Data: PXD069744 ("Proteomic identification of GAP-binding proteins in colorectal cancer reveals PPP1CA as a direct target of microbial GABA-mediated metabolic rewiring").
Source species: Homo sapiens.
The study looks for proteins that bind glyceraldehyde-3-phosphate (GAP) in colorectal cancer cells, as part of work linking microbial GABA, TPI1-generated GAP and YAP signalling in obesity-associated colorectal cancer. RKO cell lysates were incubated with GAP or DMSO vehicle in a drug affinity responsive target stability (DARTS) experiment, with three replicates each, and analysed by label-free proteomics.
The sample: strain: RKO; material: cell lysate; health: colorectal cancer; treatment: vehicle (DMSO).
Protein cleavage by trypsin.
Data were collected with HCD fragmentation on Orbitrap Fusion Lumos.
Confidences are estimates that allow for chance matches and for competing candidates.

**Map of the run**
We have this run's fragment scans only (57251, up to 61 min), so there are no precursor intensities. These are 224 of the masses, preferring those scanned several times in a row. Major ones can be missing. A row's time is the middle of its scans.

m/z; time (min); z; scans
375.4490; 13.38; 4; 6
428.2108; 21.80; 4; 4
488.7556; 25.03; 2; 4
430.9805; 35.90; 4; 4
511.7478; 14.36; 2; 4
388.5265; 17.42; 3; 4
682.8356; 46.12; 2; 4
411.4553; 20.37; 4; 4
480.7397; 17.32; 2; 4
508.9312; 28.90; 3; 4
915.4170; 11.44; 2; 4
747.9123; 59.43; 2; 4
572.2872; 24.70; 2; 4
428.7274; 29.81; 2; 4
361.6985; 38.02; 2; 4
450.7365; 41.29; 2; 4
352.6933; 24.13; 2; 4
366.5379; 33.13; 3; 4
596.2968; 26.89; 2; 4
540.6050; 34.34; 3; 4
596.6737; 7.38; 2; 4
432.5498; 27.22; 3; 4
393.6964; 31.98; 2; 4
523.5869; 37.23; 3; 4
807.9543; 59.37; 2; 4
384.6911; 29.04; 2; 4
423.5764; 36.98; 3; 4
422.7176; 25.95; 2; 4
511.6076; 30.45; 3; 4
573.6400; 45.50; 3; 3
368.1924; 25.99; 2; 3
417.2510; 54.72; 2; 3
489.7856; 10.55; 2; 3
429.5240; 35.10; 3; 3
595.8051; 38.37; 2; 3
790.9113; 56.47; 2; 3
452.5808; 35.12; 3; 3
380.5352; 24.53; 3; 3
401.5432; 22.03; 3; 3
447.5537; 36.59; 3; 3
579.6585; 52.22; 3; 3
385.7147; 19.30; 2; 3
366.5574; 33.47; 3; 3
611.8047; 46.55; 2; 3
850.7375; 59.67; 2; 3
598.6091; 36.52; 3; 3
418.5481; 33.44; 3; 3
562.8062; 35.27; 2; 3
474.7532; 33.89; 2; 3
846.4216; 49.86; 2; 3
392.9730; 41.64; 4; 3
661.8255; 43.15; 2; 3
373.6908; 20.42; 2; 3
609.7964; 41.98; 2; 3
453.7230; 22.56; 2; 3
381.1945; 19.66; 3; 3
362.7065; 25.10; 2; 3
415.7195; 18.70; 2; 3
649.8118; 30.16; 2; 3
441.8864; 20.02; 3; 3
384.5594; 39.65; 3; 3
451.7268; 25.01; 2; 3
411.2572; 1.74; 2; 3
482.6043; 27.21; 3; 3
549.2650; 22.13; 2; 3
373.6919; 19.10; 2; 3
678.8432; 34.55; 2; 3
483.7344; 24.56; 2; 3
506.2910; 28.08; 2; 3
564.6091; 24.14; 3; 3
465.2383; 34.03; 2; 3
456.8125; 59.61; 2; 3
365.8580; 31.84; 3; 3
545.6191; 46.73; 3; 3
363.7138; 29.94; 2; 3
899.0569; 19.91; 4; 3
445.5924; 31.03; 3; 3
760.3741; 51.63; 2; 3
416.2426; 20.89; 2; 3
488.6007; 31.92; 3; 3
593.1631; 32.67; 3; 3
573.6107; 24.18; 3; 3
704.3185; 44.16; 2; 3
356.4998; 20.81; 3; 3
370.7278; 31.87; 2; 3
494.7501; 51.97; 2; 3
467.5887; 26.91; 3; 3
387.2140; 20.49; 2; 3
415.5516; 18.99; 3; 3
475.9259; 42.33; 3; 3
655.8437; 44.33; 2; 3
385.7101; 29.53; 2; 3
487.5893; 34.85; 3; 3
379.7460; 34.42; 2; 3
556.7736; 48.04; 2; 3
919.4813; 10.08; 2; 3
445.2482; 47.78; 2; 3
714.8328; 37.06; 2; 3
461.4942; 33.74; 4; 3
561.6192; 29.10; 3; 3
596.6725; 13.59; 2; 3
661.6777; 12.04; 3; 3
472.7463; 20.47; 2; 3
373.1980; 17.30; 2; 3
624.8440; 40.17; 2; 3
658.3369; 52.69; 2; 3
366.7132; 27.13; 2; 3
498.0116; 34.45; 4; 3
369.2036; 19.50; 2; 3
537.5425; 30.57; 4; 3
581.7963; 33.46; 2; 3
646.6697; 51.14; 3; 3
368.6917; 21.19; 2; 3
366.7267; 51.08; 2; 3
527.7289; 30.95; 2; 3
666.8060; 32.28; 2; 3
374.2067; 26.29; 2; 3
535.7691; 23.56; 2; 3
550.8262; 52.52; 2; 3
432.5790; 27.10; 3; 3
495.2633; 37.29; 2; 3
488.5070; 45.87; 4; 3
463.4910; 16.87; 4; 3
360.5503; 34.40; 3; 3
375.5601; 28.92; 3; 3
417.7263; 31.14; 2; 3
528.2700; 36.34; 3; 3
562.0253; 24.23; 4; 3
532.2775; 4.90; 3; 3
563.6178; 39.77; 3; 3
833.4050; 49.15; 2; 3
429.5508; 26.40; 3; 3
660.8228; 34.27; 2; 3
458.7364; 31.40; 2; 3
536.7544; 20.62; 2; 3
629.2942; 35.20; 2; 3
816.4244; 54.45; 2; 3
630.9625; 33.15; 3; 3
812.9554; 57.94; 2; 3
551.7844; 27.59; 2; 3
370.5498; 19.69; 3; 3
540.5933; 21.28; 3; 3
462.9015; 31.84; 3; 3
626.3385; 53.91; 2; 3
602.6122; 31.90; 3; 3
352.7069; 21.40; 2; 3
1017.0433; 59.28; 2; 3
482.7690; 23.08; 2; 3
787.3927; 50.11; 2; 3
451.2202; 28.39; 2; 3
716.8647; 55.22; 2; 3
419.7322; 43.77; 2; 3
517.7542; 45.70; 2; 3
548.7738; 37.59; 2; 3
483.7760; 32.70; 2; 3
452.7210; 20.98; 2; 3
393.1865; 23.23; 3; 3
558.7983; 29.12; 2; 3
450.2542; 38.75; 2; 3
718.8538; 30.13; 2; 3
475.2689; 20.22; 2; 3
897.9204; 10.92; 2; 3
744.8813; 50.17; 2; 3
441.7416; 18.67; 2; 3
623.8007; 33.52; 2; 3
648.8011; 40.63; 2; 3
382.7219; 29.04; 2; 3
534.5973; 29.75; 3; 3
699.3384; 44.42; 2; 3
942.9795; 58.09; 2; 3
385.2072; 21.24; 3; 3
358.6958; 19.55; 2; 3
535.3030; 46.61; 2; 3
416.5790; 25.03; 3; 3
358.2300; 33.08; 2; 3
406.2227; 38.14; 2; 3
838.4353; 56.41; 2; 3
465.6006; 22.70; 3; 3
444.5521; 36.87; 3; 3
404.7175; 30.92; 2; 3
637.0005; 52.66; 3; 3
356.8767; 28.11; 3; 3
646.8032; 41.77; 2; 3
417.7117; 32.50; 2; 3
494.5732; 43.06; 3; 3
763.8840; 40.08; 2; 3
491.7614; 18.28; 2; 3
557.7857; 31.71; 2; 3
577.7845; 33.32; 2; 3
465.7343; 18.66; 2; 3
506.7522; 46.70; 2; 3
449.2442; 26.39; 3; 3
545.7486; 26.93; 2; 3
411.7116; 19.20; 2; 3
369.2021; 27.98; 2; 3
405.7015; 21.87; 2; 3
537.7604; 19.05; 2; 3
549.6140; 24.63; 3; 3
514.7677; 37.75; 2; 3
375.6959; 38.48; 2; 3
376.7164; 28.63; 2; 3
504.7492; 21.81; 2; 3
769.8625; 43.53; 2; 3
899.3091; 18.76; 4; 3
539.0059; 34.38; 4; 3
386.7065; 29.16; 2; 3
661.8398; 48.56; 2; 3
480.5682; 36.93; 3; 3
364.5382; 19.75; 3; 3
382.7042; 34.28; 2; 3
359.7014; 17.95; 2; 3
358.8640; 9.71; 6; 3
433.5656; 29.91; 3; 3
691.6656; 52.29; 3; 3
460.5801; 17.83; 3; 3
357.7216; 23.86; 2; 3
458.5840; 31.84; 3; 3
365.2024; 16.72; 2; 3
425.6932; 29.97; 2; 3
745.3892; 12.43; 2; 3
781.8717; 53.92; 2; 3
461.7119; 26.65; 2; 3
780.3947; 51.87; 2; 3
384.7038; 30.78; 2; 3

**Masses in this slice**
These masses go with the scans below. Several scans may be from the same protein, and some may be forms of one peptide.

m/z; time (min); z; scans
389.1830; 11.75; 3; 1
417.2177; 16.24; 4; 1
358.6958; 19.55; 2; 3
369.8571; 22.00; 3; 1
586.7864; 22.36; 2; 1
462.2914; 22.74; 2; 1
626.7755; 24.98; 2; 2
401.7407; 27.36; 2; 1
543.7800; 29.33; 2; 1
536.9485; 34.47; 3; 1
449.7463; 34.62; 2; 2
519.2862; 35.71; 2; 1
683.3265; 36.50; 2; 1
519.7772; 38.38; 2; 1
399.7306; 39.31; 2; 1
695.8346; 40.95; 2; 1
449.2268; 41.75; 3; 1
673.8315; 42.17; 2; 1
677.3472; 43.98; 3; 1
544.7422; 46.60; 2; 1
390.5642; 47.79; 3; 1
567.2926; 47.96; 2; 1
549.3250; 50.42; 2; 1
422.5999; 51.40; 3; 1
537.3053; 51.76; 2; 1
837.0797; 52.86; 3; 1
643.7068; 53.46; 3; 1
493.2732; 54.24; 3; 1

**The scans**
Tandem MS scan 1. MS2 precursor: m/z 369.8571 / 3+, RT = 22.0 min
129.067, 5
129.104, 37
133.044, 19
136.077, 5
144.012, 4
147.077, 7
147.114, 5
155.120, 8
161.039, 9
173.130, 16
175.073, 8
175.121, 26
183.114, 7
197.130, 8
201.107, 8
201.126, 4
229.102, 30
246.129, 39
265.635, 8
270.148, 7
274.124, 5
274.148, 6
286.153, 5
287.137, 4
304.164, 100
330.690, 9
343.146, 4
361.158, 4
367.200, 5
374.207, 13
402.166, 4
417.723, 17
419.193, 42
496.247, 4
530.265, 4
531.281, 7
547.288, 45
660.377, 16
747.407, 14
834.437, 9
Matches:
- C(cam)LSSLKDER	firm
Protein: 6-phosphogluconate dehydrogenase, decarboxylating (PGD, P52209)
Fragment matches: 304.164 y2+; 547.288 y4+; 419.193 y3+; 246.129 a2+; 175.121 y1+; 133.044 a1+; 417.723 y7++; 660.377 y5+; 173.130 int(LS-CO); 747.407 y6+; 374.207 y6++; 834.437 y7+; 330.690 y5++; 265.635 y4-NH3++; 175.073 int(SS); 183.114 int(LS-H2O); 147.077 int(SS-CO); 274.148 y4++; 286.153 y2-H2O+; 274.124 b2+; 201.126 int(LS); 402.166 y3-NH3+; 361.158 b3+; 343.146 b3-H2O+; 287.137 y2-NH3+; 530.265 y4-NH3+

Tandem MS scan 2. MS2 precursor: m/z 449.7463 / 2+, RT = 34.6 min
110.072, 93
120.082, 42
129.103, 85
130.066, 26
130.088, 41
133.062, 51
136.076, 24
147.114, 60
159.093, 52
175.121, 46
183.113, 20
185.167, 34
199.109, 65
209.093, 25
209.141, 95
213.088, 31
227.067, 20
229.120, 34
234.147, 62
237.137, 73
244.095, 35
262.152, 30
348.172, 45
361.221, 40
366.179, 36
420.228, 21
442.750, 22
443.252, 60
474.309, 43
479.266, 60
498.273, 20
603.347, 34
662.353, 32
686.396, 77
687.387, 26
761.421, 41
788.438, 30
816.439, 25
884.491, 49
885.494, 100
Matches:
- HVEKNGSK	good
Protein: Fibroblast growth factor receptor 2 (FGFR2, P21802)
Fragment matches: 209.141 a2+; 110.072 imm(H); 129.103 y1-H2O+; 237.137 b2+; 234.147 y2+; 147.114 y1+; 348.172 b3-H2O+; 761.421 y7+; 130.088 y1-NH3+; 366.179 b3+; 662.353 y6+

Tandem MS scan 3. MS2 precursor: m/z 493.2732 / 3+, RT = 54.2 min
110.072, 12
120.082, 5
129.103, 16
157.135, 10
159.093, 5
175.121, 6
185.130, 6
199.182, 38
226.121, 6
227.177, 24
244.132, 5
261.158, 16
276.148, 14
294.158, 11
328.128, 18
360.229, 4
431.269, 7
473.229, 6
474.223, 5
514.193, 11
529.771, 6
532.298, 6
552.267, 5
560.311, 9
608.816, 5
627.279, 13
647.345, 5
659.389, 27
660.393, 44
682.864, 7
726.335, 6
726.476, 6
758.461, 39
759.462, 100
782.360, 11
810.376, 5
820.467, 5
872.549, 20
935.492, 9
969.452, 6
Matches:
- IATEKDFLEAVNK	firm
Protein: 26S proteasome regulatory subunit 7 (PSMC2, P35998)
Fragment matches: 261.158 y2+; 129.103 y1-H2O+; 157.135 a2+; 935.492 y8+; 560.311 y5+; 682.864 y12++; 431.269 y4+; 185.130 b2+; 532.298 y9++; 647.345 y11++; 244.132 y2-NH3+; 820.467 y7+; 120.082 imm(F); 360.229 y3+

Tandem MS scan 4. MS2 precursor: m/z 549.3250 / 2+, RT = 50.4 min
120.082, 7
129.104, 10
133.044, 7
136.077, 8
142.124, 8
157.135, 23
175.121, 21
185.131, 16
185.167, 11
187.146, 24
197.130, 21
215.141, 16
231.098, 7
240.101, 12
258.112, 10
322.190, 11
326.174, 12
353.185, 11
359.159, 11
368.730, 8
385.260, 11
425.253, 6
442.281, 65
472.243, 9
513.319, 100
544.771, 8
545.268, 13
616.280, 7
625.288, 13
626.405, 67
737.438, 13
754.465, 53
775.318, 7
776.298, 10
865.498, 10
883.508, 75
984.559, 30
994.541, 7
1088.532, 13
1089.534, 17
Matches:
- LTEQLAGPLR	firm
Protein: Exosome RNA helicase MTR4 (MTREX, P42285)
Fragment matches: 513.319 y5+; 883.508 y8+; 626.405 y6+; 442.281 y4+; 754.465 y7+; 984.559 y9+; 187.146 a2+; 157.135 int(LA-CO); 197.130 b2-H2O+; 175.121 y1+; 215.141 b2+; 185.131 int(LA); 737.438 y7-NH3+; 326.174 b3-H2O+; 240.101 int(EQ-H2O); 359.159 int(TEQ); 385.260 y3+; 258.112 int(EQ); 865.498 y8-H2O+; 472.243 b4+; 231.098 int(TE); 425.253 y4-NH3+

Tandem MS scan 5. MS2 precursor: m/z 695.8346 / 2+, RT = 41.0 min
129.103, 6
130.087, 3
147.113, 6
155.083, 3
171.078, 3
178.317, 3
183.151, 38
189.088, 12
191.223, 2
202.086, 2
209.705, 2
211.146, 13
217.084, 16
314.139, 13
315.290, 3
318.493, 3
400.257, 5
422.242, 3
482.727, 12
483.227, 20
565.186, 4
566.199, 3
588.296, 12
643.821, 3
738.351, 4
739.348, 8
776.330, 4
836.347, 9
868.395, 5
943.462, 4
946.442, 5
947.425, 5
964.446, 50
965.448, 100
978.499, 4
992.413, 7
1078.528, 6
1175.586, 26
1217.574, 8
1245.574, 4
Matches: no reliable match

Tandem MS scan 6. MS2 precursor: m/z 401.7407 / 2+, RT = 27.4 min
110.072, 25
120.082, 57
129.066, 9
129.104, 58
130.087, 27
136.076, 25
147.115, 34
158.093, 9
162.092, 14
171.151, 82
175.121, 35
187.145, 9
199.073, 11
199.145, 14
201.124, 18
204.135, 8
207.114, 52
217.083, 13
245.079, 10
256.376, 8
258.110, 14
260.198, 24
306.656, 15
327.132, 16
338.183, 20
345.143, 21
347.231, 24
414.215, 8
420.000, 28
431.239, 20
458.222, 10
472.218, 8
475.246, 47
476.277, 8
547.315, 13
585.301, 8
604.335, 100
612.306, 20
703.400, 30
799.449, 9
Matches:
- VVGAQ(deam)SLK	firm
Protein: 6-phosphogluconate dehydrogenase, decarboxylating (PGD, P52209)
Fragment matches: 604.335 y6+; 171.151 a2+; 129.104 y1-H2O+; 147.115 y1+; 703.400 y7+; 130.087 y1-NH3+; 260.198 y2+; 347.231 y3+; 345.143 int(GAQ(deam)S); 199.145 b2+; 258.110 int(GAQ(deam)); 547.315 y5+; 476.277 y4+

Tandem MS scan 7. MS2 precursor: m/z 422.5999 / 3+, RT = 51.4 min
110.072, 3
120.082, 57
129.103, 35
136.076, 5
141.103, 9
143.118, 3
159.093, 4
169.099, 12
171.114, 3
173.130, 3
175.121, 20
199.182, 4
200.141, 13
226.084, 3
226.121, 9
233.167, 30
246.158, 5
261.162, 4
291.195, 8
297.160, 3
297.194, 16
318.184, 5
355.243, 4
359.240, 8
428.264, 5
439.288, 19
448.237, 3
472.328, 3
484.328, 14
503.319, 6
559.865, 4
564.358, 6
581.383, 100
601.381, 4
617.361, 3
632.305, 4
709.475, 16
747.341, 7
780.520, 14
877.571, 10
Matches:
- FLGAPAKPPLVR	firm
Protein: Signal transducer and activator of transcription 6 (STAT6, P42226)
Fragment matches: 581.383 y5+; 120.082 imm(F); 233.167 a2+; 175.121 y1+; 439.288 y8++; 297.194 int(PAK); 709.475 y6+; 780.520 y7+; 484.328 y4+; 200.141 int(AK); 169.099 int(AP); 877.571 y8+; 226.121 int(GAP); 141.103 int(AP-CO); 291.195 y5++; 564.358 y5-NH3+; 503.319 y10++; 318.184 b3+; 355.243 y6++; 261.162 b2+; 559.865 y11++; 171.114 int(LG); 143.118 int(LG-CO); 297.160 int(GAPA)

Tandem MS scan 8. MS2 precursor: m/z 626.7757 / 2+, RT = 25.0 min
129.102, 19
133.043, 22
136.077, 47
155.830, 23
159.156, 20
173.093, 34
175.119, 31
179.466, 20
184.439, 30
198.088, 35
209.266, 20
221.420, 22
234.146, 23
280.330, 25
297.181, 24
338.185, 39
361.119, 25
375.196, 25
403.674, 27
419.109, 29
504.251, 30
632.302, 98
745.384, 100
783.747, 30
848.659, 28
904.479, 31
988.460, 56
Matches:
- AEC(cam)M(ox)LQQ(deam)AER	good
- AEC(cam)M(ox)LQ(deam)QAER	speculative
Too few site-determining ions to place the modification firmly.
Protein: Plastin-2 (LCP1, P13796)
Fragment matches under the best match: 745.384 y6+; 632.302 y5+; 988.460 y8-CH4SO+; 173.093 a2+; 175.119 y1+; 375.196 y3+; 361.119 b3+; 133.043 imm(C(cam))

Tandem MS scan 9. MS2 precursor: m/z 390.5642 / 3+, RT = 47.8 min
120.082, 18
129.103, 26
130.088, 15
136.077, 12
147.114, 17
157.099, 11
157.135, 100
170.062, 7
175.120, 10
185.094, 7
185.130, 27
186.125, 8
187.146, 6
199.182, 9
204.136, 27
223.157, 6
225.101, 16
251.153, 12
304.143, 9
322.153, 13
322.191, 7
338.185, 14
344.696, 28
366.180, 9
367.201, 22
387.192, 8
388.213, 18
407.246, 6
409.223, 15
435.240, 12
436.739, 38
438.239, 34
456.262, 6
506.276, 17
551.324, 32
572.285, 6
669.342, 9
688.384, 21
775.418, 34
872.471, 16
Matches:
- AIIPSHLAYGK	firm
Protein: Peptidyl-prolyl cis-trans isomerase FKBP11 (FKBP11, Q9NYL4)
Fragment matches: 157.135 a2+; 436.739 y8++; 438.239 y4+; 775.418 y7+; 551.324 y5+; 344.696 y6++; 185.130 b2+; 204.136 y2+; 129.103 y1-H2O+; 367.201 y3+; 688.384 y6+; 388.213 y7++; 147.114 y1+; 506.276 int(PSHLA); 872.471 y8+; 225.101 int(SH); 409.223 int(SHLA); 130.088 y1-NH3+; 338.185 int(SHL); 322.153 int(PSH); 435.240 int(IPSH); 251.153 int(HL); 136.077 imm(Y); 157.099 int(PS-CO); 304.143 int(PSH-H2O); 669.342 int(PSHLAY); 186.125 y2-H2O+; 322.191 int(HLA); 185.094 int(PS); 223.157 int(HL-CO)

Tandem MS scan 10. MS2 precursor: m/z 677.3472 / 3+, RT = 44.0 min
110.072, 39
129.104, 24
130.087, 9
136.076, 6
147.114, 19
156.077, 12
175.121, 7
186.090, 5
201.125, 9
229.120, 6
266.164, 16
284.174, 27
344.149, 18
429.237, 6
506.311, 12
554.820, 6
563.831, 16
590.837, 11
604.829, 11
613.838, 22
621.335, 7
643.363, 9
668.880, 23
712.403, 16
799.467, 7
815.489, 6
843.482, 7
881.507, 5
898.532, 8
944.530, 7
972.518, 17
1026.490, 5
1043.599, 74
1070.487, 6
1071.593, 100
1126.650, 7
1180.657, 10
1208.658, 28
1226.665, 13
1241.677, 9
Matches: unassigned

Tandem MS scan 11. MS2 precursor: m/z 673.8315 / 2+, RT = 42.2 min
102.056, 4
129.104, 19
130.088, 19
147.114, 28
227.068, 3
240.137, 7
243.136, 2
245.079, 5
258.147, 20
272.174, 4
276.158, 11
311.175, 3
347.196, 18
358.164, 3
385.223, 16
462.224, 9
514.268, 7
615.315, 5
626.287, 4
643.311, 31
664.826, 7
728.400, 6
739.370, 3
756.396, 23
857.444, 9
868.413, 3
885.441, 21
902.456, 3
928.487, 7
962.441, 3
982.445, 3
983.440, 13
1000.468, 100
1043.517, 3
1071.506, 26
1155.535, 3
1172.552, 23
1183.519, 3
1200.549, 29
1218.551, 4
Matches:
- RLDEELEDAEK	firm
Protein: 26S proteasome non-ATPase regulatory subunit 6 (PSMD6, Q15008)
Fragment matches: 1000.468 b8+; 643.311 b5+; 1200.549 b10+; 147.114 y1+; 1071.506 b9+; 756.396 b6+; 1172.552 y10-H2O+; 885.441 b7+; 258.147 y2-H2O+; 130.088 y1-NH3+; 129.104 y1-H2O+; 347.196 y3+; 385.223 b3+; 983.440 b8-NH3+; 276.158 y2+; 462.224 y4+; 857.444 a7+; 514.268 b4+; 664.826 precursor-H2O++; 728.400 a6+; 615.315 a5+; 245.079 int(DE); 626.287 b5-NH3+; 102.056 imm(E); 1043.517 a9+; 358.164 int(LDE); 962.441 y8+; 739.370 b6-NH3+; 227.068 int(DE-H2O); 1183.519 b10-NH3+; 868.413 b7-NH3+; 243.136 int(EL)

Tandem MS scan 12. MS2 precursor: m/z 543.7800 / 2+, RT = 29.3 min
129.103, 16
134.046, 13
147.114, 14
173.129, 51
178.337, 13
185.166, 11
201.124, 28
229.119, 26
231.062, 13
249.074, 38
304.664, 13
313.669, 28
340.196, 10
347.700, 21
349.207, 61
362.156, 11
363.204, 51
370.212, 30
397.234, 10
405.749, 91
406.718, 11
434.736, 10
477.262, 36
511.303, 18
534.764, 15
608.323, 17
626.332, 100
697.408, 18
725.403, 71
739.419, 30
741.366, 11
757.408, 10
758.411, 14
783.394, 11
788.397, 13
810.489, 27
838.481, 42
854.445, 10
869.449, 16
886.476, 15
Matches:
- RKPEDVLDD	firm
Protein: Basigin (BSG, P35613)
Fragment matches: 626.332 b5+; 725.403 b6+; 363.204 b6++; 838.481 b7+; 249.074 y2+; 477.262 b8++; 201.124 int(LD-CO); 313.669 b5++; 810.489 a7+; 229.119 int(LD); 697.408 a6+; 511.303 b4+; 608.323 b5-H2O+; 304.664 b5-H2O++; 134.046 y1+; 231.062 y2-H2O+; 362.156 y3+

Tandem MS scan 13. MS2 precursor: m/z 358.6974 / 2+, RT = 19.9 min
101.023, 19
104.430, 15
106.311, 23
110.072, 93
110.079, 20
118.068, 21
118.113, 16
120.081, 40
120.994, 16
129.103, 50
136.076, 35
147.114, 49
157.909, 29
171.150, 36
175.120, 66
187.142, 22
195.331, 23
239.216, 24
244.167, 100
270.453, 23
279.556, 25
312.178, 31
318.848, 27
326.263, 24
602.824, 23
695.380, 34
Matches: none found

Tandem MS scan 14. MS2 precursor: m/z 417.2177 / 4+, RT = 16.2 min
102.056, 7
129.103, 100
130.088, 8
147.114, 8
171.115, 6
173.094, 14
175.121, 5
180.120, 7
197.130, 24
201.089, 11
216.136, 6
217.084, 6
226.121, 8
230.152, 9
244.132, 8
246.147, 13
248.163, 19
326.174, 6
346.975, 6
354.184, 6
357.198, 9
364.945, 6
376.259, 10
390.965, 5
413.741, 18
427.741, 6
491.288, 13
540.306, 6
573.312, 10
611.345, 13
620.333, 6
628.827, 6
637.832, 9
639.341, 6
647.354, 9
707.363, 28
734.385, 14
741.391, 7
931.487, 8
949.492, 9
Matches:
- SKAELM(cam)EISEDKTK	tentative
- SKAE(cam)LMEISEDKTK	speculative
- (cam)-SKAELMEISEDKTK	speculative
Too few site-determining ions to place the modification firmly.
Protein: Lupus La protein (SSB, P05455), if the peptide is right
Fragment matches under the best match: 129.103 y1-H2O+; 707.363 y6+; 248.163 y2+; 491.288 y4+; 246.147 y4++; 376.259 y3+; 949.492 y8+; 230.152 y2-H2O+; 931.487 y8-H2O+; 147.114 y1+; 130.088 y1-NH3+; 180.120 y3-NH3++; 102.056 imm(E); 354.184 y6++; 216.136 b2+; 620.333 y5+

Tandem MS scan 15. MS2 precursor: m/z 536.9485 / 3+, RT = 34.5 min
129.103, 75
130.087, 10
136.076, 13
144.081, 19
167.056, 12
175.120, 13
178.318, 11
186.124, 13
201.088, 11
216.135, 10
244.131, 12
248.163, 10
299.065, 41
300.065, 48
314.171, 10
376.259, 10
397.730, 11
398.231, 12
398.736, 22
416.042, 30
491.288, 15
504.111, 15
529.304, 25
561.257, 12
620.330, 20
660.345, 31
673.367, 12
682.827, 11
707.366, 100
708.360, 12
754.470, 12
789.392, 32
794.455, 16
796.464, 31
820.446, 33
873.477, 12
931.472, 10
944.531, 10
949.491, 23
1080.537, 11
Matches:
- SKAELMEISEDKTK	firm
Protein: Lupus La protein (SSB, P05455)
Fragment matches: 707.366 y6+; 129.103 y1-H2O+; 820.446 y7+; 789.392 b7+; 660.345 b6+; 529.304 b5+; 949.491 y8+; 620.330 y5+; 491.288 y4+; 244.131 int(DK); 201.088 int(AE); 1080.537 y9+; 931.472 y8-H2O+; 376.259 y3+; 216.135 b2+; 130.087 y1-NH3+; 248.163 y2+; 314.171 int(AEL)

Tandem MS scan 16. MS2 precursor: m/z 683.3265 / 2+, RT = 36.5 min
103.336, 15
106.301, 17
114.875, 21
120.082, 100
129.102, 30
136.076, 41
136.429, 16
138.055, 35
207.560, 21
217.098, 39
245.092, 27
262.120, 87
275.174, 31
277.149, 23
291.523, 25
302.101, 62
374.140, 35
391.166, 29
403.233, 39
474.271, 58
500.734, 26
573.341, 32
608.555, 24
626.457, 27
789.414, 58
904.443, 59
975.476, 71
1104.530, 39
Matches:
- FNEADSEVAQAGK	firm
Protein: Isoform Beta of E3 ubiquitin-protein ligase TRIM33 (TRIM33, Q9UPN9-2)
Fragment matches: 120.082 imm(F); 262.120 b2+; 975.476 y10+; 904.443 y9+; 474.271 y5+; 789.414 y8+; 403.233 y4+; 1104.530 y11+; 374.140 b3-NH3+; 573.341 y6+; 275.174 y3+; 129.102 y1-H2O+; 391.166 b3+; 245.092 b2-NH3+

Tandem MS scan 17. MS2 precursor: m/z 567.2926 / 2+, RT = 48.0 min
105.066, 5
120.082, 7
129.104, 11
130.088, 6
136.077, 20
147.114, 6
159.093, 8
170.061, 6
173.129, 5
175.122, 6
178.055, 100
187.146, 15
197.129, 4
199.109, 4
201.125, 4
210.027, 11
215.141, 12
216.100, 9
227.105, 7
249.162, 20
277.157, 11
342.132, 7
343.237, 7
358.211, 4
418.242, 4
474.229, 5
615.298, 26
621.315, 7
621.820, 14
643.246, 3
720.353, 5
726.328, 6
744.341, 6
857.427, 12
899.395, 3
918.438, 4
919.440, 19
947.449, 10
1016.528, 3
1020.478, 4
Matches:
- YLIEPC(cam)GPGK	firm
Protein: Rho GTPase-activating protein 7 (DLC1, Q96QB1)
Fragment matches: 615.298 y6+; 136.077 imm(Y); 249.162 a2+; 857.427 y8+; 129.104 y1-H2O+; 277.157 b2+; 744.341 y7+; 130.088 y1-NH3+; 147.114 y1+; 726.328 y7-H2O+; 358.211 y4+

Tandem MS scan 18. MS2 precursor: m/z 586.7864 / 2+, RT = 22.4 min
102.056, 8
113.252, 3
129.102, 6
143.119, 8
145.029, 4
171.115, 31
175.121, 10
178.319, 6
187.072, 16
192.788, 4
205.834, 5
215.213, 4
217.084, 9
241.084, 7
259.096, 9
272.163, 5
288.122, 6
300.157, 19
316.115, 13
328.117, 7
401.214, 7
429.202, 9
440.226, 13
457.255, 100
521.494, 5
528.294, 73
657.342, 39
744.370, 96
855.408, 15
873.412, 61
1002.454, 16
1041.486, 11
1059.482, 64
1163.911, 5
Matches:
- LGEESEAPGQR	firm
Protein: Eukaryotic translation initiation factor 4 gamma 1 (EIF4G1, Q04637)
Fragment matches: 457.255 y4+; 744.370 y7+; 528.294 y5+; 1059.482 y10+; 873.412 y8+; 657.342 y6+; 171.115 b2+; 300.157 b3+; 1002.454 y9+; 187.072 int(GE); 855.408 y8-H2O+; 440.226 y4-NH3+; 316.115 int(GEE); 175.121 y1+; 429.202 b4+; 217.084 int(ES); 259.096 int(EE); 102.056 imm(E); 143.119 a2+; 241.084 int(EE-H2O); 288.122 int(SEA); 272.163 a3+

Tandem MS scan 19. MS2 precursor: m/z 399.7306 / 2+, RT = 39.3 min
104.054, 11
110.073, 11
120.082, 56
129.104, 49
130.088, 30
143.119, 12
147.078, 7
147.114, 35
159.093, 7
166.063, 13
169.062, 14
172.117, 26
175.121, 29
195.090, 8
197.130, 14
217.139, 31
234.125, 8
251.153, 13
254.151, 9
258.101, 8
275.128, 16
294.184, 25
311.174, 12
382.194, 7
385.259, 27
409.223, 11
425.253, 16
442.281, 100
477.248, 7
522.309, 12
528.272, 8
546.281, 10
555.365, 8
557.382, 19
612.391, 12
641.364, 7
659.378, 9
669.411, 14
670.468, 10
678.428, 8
Matches:
- Q(deam)GGLGPIR	firm
Protein: Peroxiredoxin-4 (PRDX4, Q13162)
Fragment matches: 442.281 y4+; 175.121 y1+; 385.259 y3+; 425.253 y4-NH3+; 669.411 y7+; 169.062 b2-H2O+; 612.391 y6+; 555.365 y5+

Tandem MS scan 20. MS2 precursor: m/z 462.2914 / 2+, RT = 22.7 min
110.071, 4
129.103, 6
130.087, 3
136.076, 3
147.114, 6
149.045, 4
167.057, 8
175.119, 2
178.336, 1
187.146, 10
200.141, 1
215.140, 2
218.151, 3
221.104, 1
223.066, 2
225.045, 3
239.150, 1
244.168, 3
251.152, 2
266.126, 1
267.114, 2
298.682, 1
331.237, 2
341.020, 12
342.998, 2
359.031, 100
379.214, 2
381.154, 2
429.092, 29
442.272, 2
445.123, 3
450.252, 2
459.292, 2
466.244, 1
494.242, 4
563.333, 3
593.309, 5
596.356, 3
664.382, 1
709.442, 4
Matches:
- TIIHQAIK	firm
Protein: Pseudouridylate synthase 7 homolog (PUS7, Q96PZ0)
Fragment matches: 187.146 a2+; 147.114 y1+; 129.103 y1-H2O+; 709.442 y6+; 110.071 imm(H); 130.087 y1-NH3+; 596.356 y5+; 442.272 y4-NH3+; 215.140 b2+; 331.237 y3+; 459.292 y4+; 664.382 b6+; 298.682 y5++

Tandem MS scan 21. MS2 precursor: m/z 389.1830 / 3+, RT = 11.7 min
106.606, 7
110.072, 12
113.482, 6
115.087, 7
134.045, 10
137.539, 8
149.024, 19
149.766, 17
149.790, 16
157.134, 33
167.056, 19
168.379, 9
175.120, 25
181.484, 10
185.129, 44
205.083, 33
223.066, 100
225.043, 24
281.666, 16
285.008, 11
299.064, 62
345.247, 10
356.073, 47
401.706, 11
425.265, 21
Matches: unknown

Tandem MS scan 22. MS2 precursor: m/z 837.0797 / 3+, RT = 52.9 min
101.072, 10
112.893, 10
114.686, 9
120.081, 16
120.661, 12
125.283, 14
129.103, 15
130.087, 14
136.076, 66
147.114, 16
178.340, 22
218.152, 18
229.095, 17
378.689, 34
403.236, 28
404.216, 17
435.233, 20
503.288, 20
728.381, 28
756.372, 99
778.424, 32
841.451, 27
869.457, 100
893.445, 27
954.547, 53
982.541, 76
Matches:
- TSRPENAIIYNNNEDFQVGQ(deam)AK	good
Protein: Transketolase (TKT, P29401)
Fragment matches: 869.457 b8+; 756.372 b7+; 982.541 b9+; 136.076 imm(Y); 954.547 a9+; 378.689 b7++; 778.424 y7+; 728.381 a7+; 893.445 y8+; 503.288 y5+; 435.233 b8++; 218.152 y2+; 404.216 y4+; 229.095 int(NN); 120.081 imm(F); 147.114 y1+; 129.103 y1-H2O+; 130.087 y1-NH3+; 101.072 imm(Q)

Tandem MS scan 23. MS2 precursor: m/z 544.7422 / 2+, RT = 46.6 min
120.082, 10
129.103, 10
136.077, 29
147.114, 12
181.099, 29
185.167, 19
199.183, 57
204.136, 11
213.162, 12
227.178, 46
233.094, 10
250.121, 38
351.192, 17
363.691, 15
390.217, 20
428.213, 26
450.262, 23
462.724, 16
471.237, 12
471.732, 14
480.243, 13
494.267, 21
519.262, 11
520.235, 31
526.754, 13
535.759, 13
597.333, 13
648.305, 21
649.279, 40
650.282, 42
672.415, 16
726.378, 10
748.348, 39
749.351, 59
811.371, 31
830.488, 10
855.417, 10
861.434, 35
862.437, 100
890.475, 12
Matches:
- NYYEQ(deam)WGK	good
Protein: Heterogeneous nuclear ribonucleoproteins A2/B1 (HNRNPA2B1, P22626)
Fragment matches: 250.121 a2+; 811.371 y6+; 136.077 imm(Y); 648.305 y5+; 390.217 y3+; 147.114 y1+; 204.136 y2+; 519.262 y4+; 129.103 y1-H2O+

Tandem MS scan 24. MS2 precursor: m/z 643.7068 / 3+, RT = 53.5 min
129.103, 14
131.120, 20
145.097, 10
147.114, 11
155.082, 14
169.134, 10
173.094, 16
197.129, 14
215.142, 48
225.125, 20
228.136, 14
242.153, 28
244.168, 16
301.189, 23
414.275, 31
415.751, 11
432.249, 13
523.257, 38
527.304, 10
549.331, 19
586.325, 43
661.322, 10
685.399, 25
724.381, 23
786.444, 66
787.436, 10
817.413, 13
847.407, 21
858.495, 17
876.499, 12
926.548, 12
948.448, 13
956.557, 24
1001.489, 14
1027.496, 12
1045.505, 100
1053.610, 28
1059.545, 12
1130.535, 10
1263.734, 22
Matches:
- EIGTHKPLPGITVGDIGPK	firm
Protein: Peroxisomal acyl-coenzyme A oxidase 1 (ACOX1, Q15067)
Fragment matches: 786.444 y8+; 215.142 a2+; 586.325 y6+; 414.275 y4+; 1053.610 y11+; 685.399 y7+; 956.557 y10+; 301.189 y3+; 1263.734 y13+; 225.125 b2-H2O+; 858.495 b8-H2O+; 244.168 y2+; 155.082 int(PG); 129.103 y1-H2O+; 876.499 b8+; 147.114 y1+; 527.304 y11++
Another precursor seems to contribute: LQPTWNDLGDK/2 at m/z 643.83, with 242.153 b2+; 432.249 y4+; 661.322 y6+; 847.407 y7+; 948.448 y8+; 1045.505 y9+

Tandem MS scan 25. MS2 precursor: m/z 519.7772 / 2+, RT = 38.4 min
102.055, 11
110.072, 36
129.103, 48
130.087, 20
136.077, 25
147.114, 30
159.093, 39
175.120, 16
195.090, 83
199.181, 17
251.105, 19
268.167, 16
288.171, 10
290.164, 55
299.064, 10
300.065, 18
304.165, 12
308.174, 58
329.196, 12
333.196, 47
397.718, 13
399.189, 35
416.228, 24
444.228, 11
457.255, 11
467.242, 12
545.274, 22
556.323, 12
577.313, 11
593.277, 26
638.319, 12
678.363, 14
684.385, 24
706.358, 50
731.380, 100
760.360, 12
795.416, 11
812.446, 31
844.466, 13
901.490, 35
Matches:
- HGIPTAQ(deam)WK	firm
Protein: Trifunctional purine biosynthetic protein adenosine-3 (GART, P22102)
Fragment matches: 731.380 y6+; 195.090 b2+; 308.174 b3+; 290.164 b3-H2O+; 706.358 b7+; 129.103 y1-H2O+; 333.196 y2+; 159.093 imm(W); 110.072 imm(H); 399.189 int(PTAQ(deam)); 901.490 y8+; 147.114 y1+; 130.087 y1-NH3+; 268.167 int(GIP); 678.363 a7+; 844.466 y7+; 577.313 b6+; 444.228 y3-H2O+

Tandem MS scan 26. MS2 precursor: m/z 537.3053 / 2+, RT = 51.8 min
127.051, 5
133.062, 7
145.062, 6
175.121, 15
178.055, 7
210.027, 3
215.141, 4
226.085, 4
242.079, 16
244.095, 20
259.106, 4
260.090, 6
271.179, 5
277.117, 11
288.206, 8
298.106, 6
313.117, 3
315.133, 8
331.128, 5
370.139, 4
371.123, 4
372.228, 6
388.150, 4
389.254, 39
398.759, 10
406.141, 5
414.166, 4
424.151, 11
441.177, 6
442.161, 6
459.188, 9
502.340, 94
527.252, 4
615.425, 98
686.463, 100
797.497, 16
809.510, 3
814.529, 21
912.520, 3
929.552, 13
Matches:
- GSDQAIITLR	firm
Protein: Basigin (BSG, P35613)
Fragment matches: 686.463 y6+; 615.425 y5+; 502.340 y4+; 389.254 y3+; 814.529 y7+; 244.095 int(DQ); 797.497 y7-NH3+; 242.079 b3-H2O+; 175.121 y1+; 929.552 y8+; 398.759 y7-H2O++; 459.188 b5+; 315.133 int(DQA); 288.206 y2+; 260.090 b3+; 442.161 b5-NH3+; 441.177 b5-H2O+; 372.228 y3-NH3+; 145.062 b2+; 331.128 int(SDQ); 127.051 b2-H2O+; 271.179 y2-NH3+; 370.139 b4-H2O+; 371.123 b4-NH3+; 215.141 int(IT); 388.150 b4+; 313.117 int(SDQ-H2O); 912.520 y8-NH3+

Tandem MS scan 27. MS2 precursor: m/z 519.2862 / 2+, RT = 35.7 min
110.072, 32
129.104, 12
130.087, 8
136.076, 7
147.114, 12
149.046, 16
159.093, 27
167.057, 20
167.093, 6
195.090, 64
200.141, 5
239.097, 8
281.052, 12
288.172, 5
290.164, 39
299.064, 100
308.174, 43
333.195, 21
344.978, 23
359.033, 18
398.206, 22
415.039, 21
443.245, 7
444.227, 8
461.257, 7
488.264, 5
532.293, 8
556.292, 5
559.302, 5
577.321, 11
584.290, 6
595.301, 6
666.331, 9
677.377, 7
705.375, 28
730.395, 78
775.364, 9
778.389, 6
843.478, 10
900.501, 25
Compared with scan 25, the neutral mass is about 0.98 Da lighter. The peaks in common include scan 25's b2+, b3+, y1+ and y2+. Shifted by that mass: that scan's b7+ to 705.375, y6+ to 730.395, y7+ to 843.478, y8+ to 900.501.
Matches:
- HGIPTAQWK	firm
Protein: Trifunctional purine biosynthetic protein adenosine-3 (GART, P22102)
Fragment matches: 730.395 y6+; 195.090 b2+; 308.174 b3+; 290.164 b3-H2O+; 110.072 imm(H); 705.375 b7+; 159.093 imm(W); 900.501 y8+; 398.206 int(PTAQ); 333.195 y2+; 129.104 y1-H2O+; 147.114 y1+; 843.478 y7+; 444.227 y3-NH3+; 130.087 y1-NH3+; 532.293 y4+; 461.257 y3+; 443.245 y3-H2O+; 677.377 a7+; 167.093 a2+; 584.290 int(PTAQW); 488.264 b5-H2O+; 559.302 b6-H2O+

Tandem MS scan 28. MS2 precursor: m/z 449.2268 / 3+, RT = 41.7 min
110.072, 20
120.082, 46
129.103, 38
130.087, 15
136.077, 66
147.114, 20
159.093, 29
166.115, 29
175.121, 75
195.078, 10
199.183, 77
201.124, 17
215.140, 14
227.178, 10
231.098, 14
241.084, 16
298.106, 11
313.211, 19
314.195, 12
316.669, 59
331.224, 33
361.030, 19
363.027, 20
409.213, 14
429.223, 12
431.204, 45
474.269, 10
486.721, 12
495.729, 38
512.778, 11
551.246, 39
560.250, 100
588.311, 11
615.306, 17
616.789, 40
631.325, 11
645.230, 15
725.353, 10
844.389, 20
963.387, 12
Matches:
- LIEEGGDWDRR	firm
Protein: 26S proteasome non-ATPase regulatory subunit 6 (PSMD6, Q15008)
Fragment matches: 560.250 y9++; 199.183 a2+; 175.121 y1+; 316.669 y4++; 431.204 y7++; 616.789 y10++; 551.246 y9-H2O++; 495.729 y8++; 331.224 y2+; 159.093 imm(W); 166.115 y2++; 844.389 y7-NH3+; 313.211 y2-H2O+; 615.306 y4-NH3+; 486.721 y8-H2O++; 314.195 y2-NH3+; 429.223 y3-NH3+; 227.178 b2+

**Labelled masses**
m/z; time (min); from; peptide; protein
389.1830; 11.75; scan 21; unknown; -
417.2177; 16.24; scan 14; SKAELM(cam)EISEDKTK (uncertain); SSB, if the peptide is right
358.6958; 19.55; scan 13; unknown; -
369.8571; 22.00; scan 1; C(cam)LSSLKDER; PGD
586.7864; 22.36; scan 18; LGEESEAPGQR; EIF4G1
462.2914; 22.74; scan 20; TIIHQAIK; PUS7
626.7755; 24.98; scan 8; AEC(cam)M(ox)LQQ(deam)AER (site uncertain); LCP1
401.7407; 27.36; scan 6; VVGAQ(deam)SLK; PGD
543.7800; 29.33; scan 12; RKPEDVLDD; BSG
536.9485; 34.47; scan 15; SKAELMEISEDKTK; SSB
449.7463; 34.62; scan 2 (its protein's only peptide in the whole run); HVEKNGSK; FGFR2 (rests on one peptide)
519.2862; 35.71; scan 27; HGIPTAQWK; GART
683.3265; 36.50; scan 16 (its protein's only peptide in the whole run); FNEADSEVAQAGK; TRIM33 (rests on one peptide)
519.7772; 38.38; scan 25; HGIPTAQ(deam)WK; GART
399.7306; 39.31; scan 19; Q(deam)GGLGPIR; PRDX4
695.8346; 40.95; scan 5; unknown; -
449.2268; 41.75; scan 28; LIEEGGDWDRR; PSMD6
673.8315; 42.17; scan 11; RLDEELEDAEK; PSMD6
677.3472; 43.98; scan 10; unknown; -
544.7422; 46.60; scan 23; NYYEQ(deam)WGK; HNRNPA2B1
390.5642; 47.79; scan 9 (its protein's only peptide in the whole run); AIIPSHLAYGK; FKBP11 (rests on one peptide)
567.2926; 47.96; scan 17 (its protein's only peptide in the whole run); YLIEPC(cam)GPGK; DLC1 (rests on one peptide)
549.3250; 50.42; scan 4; LTEQLAGPLR; MTREX
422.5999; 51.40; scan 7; FLGAPAKPPLVR; STAT6
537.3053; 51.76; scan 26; GSDQAIITLR; BSG
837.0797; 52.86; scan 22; TSRPENAIIYNNNEDFQVGQ(deam)AK; TKT
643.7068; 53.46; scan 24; EIGTHKPLPGITVGDIGPK; ACOX1
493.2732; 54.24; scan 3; IATEKDFLEAVNK; PSMC2

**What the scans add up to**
- Scans 1 and 6: 2 peptides of 6-phosphogluconate dehydrogenase, decarboxylating (PGD, P52209). These scans cover residues 52-59 and 289-297 of its 483 residues.
- Scans 11 and 28: 2 peptides of 26S proteasome non-ATPase regulatory subunit 6 (PSMD6, Q15008). These scans cover residues 83-93 and 167-177 of its 389 residues.
- Scans 12 and 26: 2 peptides of Basigin (BSG, P35613). These scans cover residues 308-317 and 349-357 of its 385 residues.